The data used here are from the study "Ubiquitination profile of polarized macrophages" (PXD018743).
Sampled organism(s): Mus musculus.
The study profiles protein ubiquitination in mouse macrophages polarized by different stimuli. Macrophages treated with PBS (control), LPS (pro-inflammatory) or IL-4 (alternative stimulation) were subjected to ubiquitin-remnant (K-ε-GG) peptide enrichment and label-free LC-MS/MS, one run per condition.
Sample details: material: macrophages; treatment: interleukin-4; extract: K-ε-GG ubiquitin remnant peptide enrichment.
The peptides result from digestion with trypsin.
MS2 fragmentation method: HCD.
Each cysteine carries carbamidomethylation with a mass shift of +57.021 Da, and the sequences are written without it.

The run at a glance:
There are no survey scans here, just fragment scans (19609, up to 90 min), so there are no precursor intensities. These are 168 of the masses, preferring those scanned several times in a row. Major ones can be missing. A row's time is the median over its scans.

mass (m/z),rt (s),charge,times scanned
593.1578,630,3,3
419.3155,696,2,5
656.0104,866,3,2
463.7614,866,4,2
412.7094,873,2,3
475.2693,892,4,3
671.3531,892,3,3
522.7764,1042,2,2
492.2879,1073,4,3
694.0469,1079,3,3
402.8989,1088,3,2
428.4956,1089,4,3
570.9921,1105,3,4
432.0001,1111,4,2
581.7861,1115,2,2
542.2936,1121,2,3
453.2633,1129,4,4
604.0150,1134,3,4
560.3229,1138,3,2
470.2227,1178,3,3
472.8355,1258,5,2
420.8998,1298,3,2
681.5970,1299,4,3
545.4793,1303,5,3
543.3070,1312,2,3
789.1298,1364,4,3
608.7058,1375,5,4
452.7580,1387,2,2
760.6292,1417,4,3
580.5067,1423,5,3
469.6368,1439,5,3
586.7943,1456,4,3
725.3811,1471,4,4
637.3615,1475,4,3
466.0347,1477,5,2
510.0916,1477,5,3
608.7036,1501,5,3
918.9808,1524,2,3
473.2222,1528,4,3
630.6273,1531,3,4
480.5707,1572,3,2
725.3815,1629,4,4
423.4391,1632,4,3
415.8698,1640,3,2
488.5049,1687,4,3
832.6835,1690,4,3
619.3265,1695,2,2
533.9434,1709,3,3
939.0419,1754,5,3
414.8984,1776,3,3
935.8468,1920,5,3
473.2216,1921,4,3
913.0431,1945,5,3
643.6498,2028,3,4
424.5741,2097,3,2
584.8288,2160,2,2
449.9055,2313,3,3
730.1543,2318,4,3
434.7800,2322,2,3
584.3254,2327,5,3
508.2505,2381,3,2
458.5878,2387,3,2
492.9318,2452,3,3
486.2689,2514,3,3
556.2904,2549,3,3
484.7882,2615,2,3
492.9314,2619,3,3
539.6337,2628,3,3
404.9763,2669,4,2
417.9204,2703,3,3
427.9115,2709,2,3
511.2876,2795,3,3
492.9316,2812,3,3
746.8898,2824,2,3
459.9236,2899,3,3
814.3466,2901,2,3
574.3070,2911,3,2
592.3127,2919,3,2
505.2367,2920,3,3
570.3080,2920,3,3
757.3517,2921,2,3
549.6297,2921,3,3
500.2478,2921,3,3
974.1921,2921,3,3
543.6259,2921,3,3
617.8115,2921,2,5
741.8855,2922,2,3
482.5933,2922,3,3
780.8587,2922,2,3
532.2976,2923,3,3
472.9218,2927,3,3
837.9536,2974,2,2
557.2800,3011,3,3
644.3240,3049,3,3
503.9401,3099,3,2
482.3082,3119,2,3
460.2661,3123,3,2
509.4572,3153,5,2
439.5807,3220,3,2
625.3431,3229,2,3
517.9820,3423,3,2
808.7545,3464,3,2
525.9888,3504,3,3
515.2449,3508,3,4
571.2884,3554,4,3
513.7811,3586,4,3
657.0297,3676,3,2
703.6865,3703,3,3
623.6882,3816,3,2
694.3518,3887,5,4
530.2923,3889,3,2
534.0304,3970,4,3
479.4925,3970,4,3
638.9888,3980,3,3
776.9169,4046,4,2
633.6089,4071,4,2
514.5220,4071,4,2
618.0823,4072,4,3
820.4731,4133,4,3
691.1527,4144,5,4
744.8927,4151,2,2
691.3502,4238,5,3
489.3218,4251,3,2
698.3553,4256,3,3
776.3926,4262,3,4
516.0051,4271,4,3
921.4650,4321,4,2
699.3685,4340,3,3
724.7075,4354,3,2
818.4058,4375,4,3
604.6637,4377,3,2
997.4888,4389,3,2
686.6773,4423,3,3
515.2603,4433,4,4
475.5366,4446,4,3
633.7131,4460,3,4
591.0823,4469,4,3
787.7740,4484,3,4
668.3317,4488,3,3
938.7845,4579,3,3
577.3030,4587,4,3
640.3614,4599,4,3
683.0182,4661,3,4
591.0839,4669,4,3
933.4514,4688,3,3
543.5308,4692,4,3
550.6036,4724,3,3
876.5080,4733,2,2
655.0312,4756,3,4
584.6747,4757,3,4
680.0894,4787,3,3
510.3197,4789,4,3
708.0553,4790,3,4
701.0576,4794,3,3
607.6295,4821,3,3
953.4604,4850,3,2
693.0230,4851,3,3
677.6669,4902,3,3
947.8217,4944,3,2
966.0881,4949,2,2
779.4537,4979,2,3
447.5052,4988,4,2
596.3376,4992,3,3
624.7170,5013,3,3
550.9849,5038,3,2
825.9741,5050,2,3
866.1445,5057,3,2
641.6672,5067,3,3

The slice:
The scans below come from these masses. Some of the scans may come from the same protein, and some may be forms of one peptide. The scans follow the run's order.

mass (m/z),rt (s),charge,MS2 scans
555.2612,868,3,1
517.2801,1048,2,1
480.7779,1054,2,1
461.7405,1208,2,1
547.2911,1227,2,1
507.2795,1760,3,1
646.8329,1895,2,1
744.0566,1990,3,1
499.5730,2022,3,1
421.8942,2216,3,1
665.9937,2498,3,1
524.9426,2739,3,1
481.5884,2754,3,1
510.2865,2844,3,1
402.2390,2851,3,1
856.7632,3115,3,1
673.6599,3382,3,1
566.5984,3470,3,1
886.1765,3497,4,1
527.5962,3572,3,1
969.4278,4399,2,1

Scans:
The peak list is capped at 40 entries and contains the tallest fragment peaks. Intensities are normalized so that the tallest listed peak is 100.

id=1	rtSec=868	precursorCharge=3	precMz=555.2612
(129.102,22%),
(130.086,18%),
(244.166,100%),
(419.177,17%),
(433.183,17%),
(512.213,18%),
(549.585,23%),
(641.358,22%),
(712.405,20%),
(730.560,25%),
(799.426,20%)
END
Candidates:
1. DSNHHHHSAPASAAPK (confidence 90%)
Ions assigned:
244.166  y2
549.585  p-NH3+++
641.358  y7
129.102  y1-H2O
712.405  y8
799.426  y9
130.086  y1-NH3
512.213  b9++
433.183  b7++

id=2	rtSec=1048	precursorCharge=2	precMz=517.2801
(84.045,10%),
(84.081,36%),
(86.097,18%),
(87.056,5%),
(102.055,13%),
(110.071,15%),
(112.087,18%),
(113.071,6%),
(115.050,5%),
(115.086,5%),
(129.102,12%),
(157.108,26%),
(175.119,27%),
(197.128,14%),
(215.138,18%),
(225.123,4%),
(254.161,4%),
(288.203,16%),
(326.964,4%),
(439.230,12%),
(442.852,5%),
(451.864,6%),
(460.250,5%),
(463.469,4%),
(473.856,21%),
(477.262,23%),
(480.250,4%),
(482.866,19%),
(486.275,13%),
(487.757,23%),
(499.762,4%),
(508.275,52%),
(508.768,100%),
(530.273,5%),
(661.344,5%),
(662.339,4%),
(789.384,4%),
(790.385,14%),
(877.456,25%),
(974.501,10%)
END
Candidates:
1. RPFEK[GG]SR (confidence 60%)
Ions assigned:
508.768  p-NH3++
508.275  p-H2O++
175.119  y1
157.108  y1-H2O
877.456  y6
112.087  imm R-NH3
102.055  imm E
486.275  y3-H2O
439.230  y6++
84.045  imm E-H2O
530.273  b4
254.161  b2

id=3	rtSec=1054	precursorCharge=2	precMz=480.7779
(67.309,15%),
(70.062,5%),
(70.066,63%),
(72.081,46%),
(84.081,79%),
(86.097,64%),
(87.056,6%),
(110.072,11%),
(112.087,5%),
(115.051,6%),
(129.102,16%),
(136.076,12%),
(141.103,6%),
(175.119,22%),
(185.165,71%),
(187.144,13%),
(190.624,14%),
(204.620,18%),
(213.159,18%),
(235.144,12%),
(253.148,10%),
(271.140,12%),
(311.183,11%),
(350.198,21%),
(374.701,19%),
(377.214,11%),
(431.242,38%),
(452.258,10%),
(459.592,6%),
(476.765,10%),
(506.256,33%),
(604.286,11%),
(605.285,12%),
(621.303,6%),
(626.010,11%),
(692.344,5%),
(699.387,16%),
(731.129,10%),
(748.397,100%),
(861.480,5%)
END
Candidates:
1. VIK[GG]ETTR (confidence 98%)
Ions assigned:
748.397  y5
185.165  a2
86.097  imm L/I
72.081  imm V
431.242  y6++
506.256  y4
175.119  y1
374.701  y5++
213.159  b2
377.214  y3
112.087  imm R-NH3
861.480  y6

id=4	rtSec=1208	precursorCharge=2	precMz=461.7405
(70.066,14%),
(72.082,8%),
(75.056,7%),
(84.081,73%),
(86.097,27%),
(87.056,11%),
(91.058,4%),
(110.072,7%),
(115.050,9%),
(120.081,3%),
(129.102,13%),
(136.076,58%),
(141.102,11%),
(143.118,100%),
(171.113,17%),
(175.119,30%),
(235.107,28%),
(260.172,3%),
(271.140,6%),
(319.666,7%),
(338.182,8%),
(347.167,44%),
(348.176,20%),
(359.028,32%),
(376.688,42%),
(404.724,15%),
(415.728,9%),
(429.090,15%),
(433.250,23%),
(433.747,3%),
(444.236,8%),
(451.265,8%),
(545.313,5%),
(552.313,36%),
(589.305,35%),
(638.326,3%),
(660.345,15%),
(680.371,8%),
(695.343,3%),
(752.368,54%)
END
Candidates:
1. GIYK[GG]GDR (confidence 65%)
Ions assigned:
143.118  a2
136.076  imm Y
752.368  y5
347.167  y3
376.688  y5++
589.305  y4
175.119  y1
86.097  imm L/I
171.113  b2

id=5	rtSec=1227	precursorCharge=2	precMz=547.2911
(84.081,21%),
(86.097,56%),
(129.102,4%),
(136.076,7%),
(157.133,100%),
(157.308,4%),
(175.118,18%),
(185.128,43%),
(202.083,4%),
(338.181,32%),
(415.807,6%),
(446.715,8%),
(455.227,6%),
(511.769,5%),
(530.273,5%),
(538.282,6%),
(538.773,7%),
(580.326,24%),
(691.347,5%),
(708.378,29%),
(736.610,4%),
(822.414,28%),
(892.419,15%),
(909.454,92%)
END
Candidates:
1. ALSNQK[GG]YR (confidence 99%)
Ions assigned:
157.133  a2
909.454  y6
86.097  imm L/I
185.128  b2
338.181  y2
708.378  y4
822.414  y5
580.326  y3
175.118  y1
892.419  y6-NH3
446.715  y6-NH3++
538.773  p-NH3++
136.076  imm Y
538.282  p-H2O++
455.227  y6++
691.347  y4-NH3
511.769  y7++
202.083  internal-SN

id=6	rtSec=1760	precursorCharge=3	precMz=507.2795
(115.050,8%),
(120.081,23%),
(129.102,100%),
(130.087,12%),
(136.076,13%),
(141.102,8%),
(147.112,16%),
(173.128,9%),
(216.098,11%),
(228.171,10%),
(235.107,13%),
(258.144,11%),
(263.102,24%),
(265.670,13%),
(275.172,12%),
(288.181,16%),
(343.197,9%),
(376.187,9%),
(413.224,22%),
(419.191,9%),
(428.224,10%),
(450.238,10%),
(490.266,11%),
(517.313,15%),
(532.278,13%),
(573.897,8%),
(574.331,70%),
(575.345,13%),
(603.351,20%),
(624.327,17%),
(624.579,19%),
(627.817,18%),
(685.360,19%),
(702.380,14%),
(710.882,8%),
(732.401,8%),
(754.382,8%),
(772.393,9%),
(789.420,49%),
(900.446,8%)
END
Candidates:
1. VKDFLQSQGK[GG]QK (confidence 99%)
Ions assigned:
129.102  y1-H2O
574.331  y4
789.420  y6
263.102  internal-DF
120.081  imm F
603.351  b5
685.360  y5-NH3
147.112  y1
517.313  y3
235.107  internal-DF-CO
275.172  y2
130.087  y1-NH3
216.098  internal-QS
258.144  y2-NH3
490.266  b4
450.238  y7-H2O++
428.224  internal-QGK[GG]
228.171  b2
343.197  b3
376.187  internal-DFL
772.393  y6-NH3
900.446  y7-NH3
710.882  y11++

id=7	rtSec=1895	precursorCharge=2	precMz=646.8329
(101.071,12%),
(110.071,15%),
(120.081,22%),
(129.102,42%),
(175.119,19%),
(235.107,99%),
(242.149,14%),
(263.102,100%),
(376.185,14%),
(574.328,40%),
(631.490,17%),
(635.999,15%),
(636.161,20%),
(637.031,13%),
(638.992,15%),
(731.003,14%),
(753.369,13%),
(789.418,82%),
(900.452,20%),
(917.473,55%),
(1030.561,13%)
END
Against scan 6, this peptide measures about 227.17 Da lighter. Shared peaks include scan 6's y4 and y6. Shifted by that mass: that scan's b4 to 263.102 (b2 here), b5 to 376.185 (b3 here).
Candidates:
1. DFLQSQGK[GG]QK (confidence 90%)
Ions assigned:
263.102  b2
235.107  a2
789.418  y6
917.473  y7
129.102  y1-H2O
574.328  y4
120.081  imm F
900.452  y7-NH3
376.185  b3
242.149  internal-LQ
1030.561  y8
101.071  imm Q

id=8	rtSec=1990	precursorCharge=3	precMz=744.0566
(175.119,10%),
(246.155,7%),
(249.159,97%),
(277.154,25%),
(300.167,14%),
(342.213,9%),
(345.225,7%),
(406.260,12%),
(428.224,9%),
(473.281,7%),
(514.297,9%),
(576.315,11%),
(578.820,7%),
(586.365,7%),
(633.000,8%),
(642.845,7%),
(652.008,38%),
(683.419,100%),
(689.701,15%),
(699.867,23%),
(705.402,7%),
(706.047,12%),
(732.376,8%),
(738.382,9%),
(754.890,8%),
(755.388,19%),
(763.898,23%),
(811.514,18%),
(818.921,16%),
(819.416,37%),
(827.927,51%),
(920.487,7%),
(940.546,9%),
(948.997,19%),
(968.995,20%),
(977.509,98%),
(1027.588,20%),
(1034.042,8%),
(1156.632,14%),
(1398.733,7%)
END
Candidates:
1. YLGK[GG]QQNQESEKPLQVAR (confidence 99%)
Ions assigned:
683.419  y6
977.509  y16++
249.159  a2
827.927  y14++
652.008  y16+++
819.416  y14-NH3++
277.154  b2
699.867  y12++
763.898  y13++
1027.588  y9
968.995  y16-NH3++
755.388  y13-NH3++
948.997  y15++
811.514  y7
818.921  y14-H2O++
689.701  y17+++
1156.632  y10
300.167  internal-GK[GG]
406.260  y7++
576.315  b4
175.119  y1
738.382  p-NH3+++
342.213  y6++
940.546  y8
514.297  y9++
428.224  internal-GK[GG]Q
633.000  y15+++
1034.042  y17++
754.890  y13-H2O++
578.820  y10++
473.281  y4
642.845  y11++
586.365  y5
1398.733  y12
345.225  y3
246.155  y2

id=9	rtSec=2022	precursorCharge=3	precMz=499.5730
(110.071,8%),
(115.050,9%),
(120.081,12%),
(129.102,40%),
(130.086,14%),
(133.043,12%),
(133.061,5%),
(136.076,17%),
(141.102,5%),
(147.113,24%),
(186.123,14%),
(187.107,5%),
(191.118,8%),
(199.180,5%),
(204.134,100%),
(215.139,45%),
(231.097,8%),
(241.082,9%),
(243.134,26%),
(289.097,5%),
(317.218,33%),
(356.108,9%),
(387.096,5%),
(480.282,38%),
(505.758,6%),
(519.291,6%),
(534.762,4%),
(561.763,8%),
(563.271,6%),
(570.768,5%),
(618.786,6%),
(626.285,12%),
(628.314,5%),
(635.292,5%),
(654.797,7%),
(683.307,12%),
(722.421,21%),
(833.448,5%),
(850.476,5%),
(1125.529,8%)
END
Candidates:
1. IEEDCQK[GG]YLGK (confidence 99%)
Ions assigned:
204.134  y2
215.139  a2
129.102  y1-H2O
480.282  y4
317.218  y3
243.134  b2
147.113  y1
722.421  y5
136.076  imm Y
130.086  y1-NH3
186.123  y2-H2O
683.307  y10-H2O++
133.043  imm C(cam)
1125.529  y8
505.758  y7++
618.786  y9-H2O++
519.291  internal-K[GG]YL
563.271  y8++
187.107  y2-NH3
850.476  y6
289.097  internal-CQ
833.448  y6-NH3

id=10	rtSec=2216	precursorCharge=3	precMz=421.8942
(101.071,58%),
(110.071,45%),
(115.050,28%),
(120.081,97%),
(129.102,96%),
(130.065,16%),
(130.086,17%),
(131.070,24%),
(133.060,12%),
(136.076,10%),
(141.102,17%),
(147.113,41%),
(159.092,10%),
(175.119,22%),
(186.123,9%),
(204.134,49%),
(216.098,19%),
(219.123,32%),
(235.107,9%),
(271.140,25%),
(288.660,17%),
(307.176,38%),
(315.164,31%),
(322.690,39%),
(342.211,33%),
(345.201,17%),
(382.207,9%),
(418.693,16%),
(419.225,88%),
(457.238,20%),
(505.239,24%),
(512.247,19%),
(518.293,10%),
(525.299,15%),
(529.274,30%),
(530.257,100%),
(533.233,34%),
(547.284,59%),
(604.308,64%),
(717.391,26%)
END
Candidates:
1. VK[GG]DFLQSQGK (confidence 99%)
Ions assigned:
530.257  y5-NH3
120.081  imm F
129.102  y1-H2O
419.225  y4
604.308  b4
547.284  y5
101.071  imm Q
204.134  y2
147.113  y1
342.211  b2
315.164  y3-NH3
529.274  y5-H2O
717.391  b5
505.239  internal-K[GG]DF
457.238  b3
216.098  internal-QS
130.086  y1-NH3
186.123  y2-H2O

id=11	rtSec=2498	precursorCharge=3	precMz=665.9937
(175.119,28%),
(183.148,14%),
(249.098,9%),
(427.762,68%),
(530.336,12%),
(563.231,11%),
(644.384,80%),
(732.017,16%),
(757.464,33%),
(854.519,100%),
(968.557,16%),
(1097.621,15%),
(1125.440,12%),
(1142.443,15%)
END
Candidates:
1. QHM[Oxidation]NVSGEENPLNK[GG]LR (confidence 90%)
Ions assigned:
854.519  y6
644.384  y4
427.762  y6++
757.464  y5
175.119  y1
968.557  y7
1142.443  b10
1097.621  y8
530.336  y3
1125.440  b10-NH3
249.098  b2-NH3

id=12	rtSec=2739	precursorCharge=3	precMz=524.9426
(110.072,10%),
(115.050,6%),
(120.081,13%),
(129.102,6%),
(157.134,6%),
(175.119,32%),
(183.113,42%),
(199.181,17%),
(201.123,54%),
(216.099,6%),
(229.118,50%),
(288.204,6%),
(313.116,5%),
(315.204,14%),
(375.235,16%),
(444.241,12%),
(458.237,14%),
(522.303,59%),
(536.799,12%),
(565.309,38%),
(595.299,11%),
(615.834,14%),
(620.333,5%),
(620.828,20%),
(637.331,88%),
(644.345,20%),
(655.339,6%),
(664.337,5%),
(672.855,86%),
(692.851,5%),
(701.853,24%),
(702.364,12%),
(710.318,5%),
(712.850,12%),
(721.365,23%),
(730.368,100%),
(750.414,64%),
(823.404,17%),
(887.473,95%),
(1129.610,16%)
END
Candidates:
1. LDSQK[GG]HIDFSLR (confidence 99%)
Ions assigned:
730.368  y11++
887.473  y7
637.331  y5
672.855  y10++
750.414  y6
522.303  y4
201.123  a2
229.118  b2
565.309  y8++
175.119  y1
721.365  y11-H2O++
620.828  y9-NH3++
823.404  b6
1129.610  y8
375.235  y3
458.237  internal-SQK[GG]
120.081  imm F
444.241  y7++
110.072  imm H
288.204  y2
216.099  internal-SQ
620.333  y9-H2O++
664.337  y10-NH3++

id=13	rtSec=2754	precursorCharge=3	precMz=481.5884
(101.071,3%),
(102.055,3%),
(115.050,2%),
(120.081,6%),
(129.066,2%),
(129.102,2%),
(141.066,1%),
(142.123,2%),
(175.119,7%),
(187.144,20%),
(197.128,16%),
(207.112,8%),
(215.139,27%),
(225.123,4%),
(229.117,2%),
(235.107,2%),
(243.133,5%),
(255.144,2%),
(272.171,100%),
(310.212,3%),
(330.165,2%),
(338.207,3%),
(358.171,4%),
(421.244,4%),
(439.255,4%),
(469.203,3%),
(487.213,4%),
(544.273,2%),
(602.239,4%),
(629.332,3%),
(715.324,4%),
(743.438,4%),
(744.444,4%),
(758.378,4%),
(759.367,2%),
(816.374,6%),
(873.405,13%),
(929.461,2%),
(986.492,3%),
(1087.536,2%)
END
Candidates:
1. ELLTLDEK[GG]DPR (confidence 99%)
Ions assigned:
272.171  y2
215.139  a2
873.405  y6
175.119  y1
243.133  b2
602.239  internal-DEK[GG]D
358.171  internal-K[GG]D
225.123  b2-H2O
439.255  b4-H2O
487.213  internal-DEK[GG]
758.378  y5
469.203  internal-DEK[GG]-H2O
986.492  y7
102.055  a1
338.207  b3-H2O
629.332  y4
255.144  y2-NH3
330.165  internal-TLD
229.117  internal-LD
1087.536  y8
544.273  y8++

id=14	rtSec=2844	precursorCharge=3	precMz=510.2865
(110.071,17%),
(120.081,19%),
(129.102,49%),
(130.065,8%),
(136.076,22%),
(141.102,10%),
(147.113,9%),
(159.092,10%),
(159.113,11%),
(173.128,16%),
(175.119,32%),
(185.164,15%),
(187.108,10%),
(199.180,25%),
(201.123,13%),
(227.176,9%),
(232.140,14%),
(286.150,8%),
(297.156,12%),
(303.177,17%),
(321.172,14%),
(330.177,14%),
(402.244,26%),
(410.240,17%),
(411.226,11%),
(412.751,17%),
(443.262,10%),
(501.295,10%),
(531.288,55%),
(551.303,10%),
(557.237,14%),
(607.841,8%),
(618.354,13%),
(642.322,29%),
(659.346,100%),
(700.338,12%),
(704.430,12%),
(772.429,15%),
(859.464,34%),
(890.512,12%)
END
Candidates:
1. QSVLK[GG]SIQEVQR (confidence 99%)
Ions assigned:
659.346  y5
531.288  y4
859.464  y7
175.119  y1
642.322  y5-NH3
402.244  y3
303.177  y2
410.240  b4-H2O
173.128  internal-SI-CO
772.429  y6
321.172  y5-H2O++
330.177  y5++
201.123  internal-SI
297.156  b3-H2O
411.226  b4-NH3
159.113  internal-SV-CO
551.303  y8++
187.108  internal-SV
443.262  internal-LK[GG]S
607.841  y9++
286.150  y2-NH3

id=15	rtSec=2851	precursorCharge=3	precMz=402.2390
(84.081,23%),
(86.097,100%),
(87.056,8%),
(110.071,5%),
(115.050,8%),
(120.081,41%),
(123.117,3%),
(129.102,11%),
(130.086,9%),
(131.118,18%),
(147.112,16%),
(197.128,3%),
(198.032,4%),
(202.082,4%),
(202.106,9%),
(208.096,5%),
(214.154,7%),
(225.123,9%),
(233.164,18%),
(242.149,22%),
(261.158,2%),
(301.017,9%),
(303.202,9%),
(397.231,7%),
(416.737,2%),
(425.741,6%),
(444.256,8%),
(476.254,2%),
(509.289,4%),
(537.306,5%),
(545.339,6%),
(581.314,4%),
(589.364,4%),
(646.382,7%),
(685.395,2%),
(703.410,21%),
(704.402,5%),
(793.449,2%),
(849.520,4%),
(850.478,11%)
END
Candidates:
1. LQLFGTK[GG]GVK (confidence 99%)
Ions assigned:
86.097  imm L/I
120.081  imm F
84.081  imm K-NH3
242.149  b2
703.410  y6
233.164  internal-LF-CO
147.112  y1
129.102  y1-H2O
850.478  y7
225.123  b2-NH3
130.086  y1-NH3
303.202  y3
214.154  a2
646.382  y5
545.339  y4
425.741  y7++
537.306  y9-H2O++
685.395  y6-H2O
416.737  y7-H2O++
261.158  internal-LF

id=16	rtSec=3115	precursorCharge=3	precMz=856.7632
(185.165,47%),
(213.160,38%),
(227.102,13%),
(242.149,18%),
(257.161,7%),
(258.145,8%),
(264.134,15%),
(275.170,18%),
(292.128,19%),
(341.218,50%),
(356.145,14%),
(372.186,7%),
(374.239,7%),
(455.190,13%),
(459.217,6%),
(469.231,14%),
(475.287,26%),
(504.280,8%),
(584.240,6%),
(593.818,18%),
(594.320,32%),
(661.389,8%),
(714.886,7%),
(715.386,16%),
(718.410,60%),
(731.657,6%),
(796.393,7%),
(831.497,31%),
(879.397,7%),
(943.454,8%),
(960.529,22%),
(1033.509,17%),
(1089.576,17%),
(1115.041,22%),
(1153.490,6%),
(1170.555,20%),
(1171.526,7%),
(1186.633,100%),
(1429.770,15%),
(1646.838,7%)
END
Candidates:
1. VLQYYQESEK[GG]PEELGSVTVQK (confidence 99%)
Ions assigned:
1186.633  y11
718.410  y7
341.218  b3
185.165  a2
213.160  b2
831.497  y8
475.287  y4
960.529  y9
292.128  internal-QY
242.149  internal-LQ
275.170  y2
593.818  y11++
1089.576  y10
264.134  internal-QY-CO
356.145  internal-PEE
469.231  internal-PEEL
455.190  internal-QYY
227.102  internal-PE
258.145  y2-NH3
504.280  b4
661.389  y6
374.239  y3
714.886  y12++
257.161  y2-H2O
372.186  internal-EK[GG]
459.217  internal-SEK[GG]

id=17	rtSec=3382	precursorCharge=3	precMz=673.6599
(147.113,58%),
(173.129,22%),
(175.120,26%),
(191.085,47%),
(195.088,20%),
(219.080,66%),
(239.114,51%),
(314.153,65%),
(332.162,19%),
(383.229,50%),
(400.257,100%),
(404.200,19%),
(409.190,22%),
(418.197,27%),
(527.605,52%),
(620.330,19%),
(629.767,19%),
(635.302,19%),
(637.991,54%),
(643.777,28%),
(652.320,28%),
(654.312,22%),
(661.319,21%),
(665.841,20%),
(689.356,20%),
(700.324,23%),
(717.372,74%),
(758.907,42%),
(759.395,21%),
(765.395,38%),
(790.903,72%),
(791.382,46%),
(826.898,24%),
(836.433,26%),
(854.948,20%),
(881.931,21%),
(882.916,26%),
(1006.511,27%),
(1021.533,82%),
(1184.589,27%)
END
Candidates:
1. HTQPFSHYGQALCVAFR (confidence 99%)
Ions assigned:
1021.533  y9
239.114  b2
765.395  y6
652.320  y5
418.197  b7++
1184.589  y10
836.433  y7
175.120  y1
826.898  y14++
409.190  b7-H2O++
881.931  y15-H2O++
661.319  y11++
635.302  y5-NH3
332.162  internal-PFS

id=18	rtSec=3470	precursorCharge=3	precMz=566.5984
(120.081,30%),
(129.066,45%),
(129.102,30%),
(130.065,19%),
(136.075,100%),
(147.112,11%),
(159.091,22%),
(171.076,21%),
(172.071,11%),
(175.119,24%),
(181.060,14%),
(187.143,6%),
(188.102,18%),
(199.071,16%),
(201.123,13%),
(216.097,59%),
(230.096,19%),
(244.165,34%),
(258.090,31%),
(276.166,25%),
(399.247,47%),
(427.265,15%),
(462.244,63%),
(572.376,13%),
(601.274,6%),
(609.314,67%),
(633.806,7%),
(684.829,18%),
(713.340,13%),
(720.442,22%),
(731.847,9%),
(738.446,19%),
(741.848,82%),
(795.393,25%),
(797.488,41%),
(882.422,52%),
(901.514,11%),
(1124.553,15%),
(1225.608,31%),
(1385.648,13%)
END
Candidates:
1. TNPCTK[GG]SWFWTR (confidence 99%)
Ions assigned:
741.848  y10++
609.314  y4
462.244  y3
216.097  b2
882.422  y6
258.090  internal-PC
1225.608  y8
120.081  imm F
276.166  y2
795.393  y5
175.119  y1
159.091  imm W
230.096  internal-PC-CO
188.102  a2
199.071  b2-NH3
1124.553  y7
1385.648  y9
601.274  internal-PCTK[GG]

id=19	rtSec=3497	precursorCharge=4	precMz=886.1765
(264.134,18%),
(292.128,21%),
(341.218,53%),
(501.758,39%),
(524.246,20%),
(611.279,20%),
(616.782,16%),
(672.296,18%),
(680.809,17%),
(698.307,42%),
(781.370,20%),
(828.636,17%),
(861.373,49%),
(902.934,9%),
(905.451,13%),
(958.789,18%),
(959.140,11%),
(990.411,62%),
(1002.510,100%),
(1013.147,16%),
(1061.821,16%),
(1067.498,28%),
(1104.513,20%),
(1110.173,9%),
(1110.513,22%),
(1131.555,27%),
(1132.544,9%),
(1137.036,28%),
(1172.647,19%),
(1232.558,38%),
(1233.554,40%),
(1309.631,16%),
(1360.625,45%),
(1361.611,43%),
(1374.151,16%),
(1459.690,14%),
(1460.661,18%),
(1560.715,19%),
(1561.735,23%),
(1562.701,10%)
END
Candidates:
1. VLQYYQESEKPEELGSVTVQK[GG]EYSSSFDR picked at isotope +2 (confidence 90%)
Ions assigned:
990.411  y8
341.218  b3
861.373  y7
1360.625  y10
698.307  y6
1233.554  y9 isotope
1232.558  y9
611.279  y5
524.246  y4
1560.715  y12
672.296  y10-NH3++
680.809  y10++
616.782  y9++
1459.690  y11

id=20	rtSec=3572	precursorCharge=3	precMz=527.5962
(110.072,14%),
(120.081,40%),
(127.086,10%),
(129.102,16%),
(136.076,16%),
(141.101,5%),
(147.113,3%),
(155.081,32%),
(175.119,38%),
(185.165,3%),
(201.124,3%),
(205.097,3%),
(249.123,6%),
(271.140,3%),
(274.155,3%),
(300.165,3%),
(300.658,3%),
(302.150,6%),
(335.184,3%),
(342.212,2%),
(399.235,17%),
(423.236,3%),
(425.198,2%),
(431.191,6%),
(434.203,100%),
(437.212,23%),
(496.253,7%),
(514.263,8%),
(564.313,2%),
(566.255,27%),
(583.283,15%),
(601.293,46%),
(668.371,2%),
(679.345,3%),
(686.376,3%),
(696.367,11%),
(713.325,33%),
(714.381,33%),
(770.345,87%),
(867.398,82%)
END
Candidates:
1. K[GG]GVDSIPGFEFDR (confidence 99%)
Ions assigned:
434.203  y7++
770.345  y6
867.398  y7
601.293  b5
120.081  imm F
175.119  y1
713.325  y5
714.381  b6
155.081  internal-PG
566.255  y4
437.212  y3
399.235  b3
583.283  b5-H2O
696.367  b6-H2O
127.086  internal-PG-CO
514.263  b4
496.253  b4-H2O
302.150  internal-PGF
431.191  internal-PGFE
249.123  b4-NH3++
300.165  b2
205.097  internal-GF
201.124  internal-SI
425.198  y7-H2O++

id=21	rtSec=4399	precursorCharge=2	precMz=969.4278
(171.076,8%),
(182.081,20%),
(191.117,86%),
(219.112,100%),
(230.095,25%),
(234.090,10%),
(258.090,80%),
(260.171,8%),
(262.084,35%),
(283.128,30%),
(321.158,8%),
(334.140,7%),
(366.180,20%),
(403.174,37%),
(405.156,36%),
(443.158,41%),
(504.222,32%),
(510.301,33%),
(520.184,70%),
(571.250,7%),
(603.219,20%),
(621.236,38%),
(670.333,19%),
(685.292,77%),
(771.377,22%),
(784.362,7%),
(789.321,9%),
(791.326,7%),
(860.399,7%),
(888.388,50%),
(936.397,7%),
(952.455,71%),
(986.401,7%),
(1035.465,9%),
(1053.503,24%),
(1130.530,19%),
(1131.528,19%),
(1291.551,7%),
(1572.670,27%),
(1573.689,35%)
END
Candidates:
1. AFFPCFDTPAVK[GG]CTY (confidence 99%)
Ions assigned:
219.112  b2
191.117  a2
258.090  internal-PC
685.292  y4
952.455  y7
520.184  internal-PCFD
443.158  y3
403.174  internal-K[GG]C
405.156  internal-FPC
262.084  internal-CT
510.301  internal-PAVK[GG]
504.222  internal-K[GG]CT
283.128  y2
1572.670  y12
230.095  internal-PC-CO
1053.503  y8
771.377  internal-PAVK[GG]CT
366.180  b3
182.081  y1
670.333  internal-PAVK[GG]C
234.090  internal-CT-CO
986.401  b8
784.362  y5

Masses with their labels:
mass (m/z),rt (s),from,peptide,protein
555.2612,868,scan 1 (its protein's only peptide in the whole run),DSNHHHHSAPASAAPK,Brpf1 (rests on one peptide)
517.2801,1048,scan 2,RPFEK[GG]SR (uncertain),"Rps9, if the peptide is right"
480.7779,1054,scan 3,VIK[GG]ETTR,Mtch2
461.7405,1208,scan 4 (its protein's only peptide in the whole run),GIYK[GG]GDR (uncertain),"Tmed2, if the peptide is right (rests on one peptide)"
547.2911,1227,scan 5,ALSNQK[GG]YR,Mtrex
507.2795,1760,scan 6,VKDFLQSQGK[GG]QK,Rnpep
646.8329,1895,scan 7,DFLQSQGK[GG]QK,Rnpep
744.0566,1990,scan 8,YLGK[GG]QQNQESEKPLQVAR,Myd88
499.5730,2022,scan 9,IEEDCQK[GG]YLGK,Myd88
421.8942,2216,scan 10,VK[GG]DFLQSQGK,Rnpep
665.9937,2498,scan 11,QHM[Oxidation]NVSGEENPLNK[GG]LR,Rnpep
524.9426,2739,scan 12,LDSQK[GG]HIDFSLR,Rps9
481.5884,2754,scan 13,ELLTLDEK[GG]DPR,Rps9
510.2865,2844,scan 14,QSVLK[GG]SIQEVQR,Mtrex
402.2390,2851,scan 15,LQLFGTK[GG]GVK,Trim47
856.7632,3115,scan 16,VLQYYQESEK[GG]PEELGSVTVQK,Mtch2
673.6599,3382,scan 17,HTQPFSHYGQALCVAFR,Rnpep
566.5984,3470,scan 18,TNPCTK[GG]SWFWTR,Myd88
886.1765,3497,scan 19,VLQYYQESEKPEELGSVTVQK[GG]EYSSSFDR picked at isotope +2,Mtch2
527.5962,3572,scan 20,K[GG]GVDSIPGFEFDR,Rnpep
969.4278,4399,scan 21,AFFPCFDTPAVK[GG]CTY,Rnpep

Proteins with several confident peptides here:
- Scans 3, 16 and 19: 3 peptides of Mitochondrial carrier homolog 2 (Mtch2, Q791V5). These scans cover residues 91-126 of its 303 residues.
- Scans 5 and 14: 2 peptides of Exosome RNA helicase MTR4 (Mtrex, Q9CZU3). These scans cover residues 191-198 and 755-766 of its 1040 residues.
- Scans 6, 7, 10, 11, 17, 20 and 21: 7 peptides of Aminopeptidase B (Rnpep, Q8VCT3). These scans cover residues 111-127, 177-191, 381-396, 469-481 and 591-602 of its 650 residues.
- Scans 8, 9 and 18: 3 peptides of Myeloid differentiation primary response protein MyD88 (Myd88, P22366). These scans cover residues 109-133 and 277-288 of its 296 residues.
- Scans 12 and 13: 2 peptides of Small ribosomal subunit protein uS4 (Rps9, Q6ZWN5). These scans cover residues 59-69 and 151-162 of its 194 residues. Scan 2 may belong here too.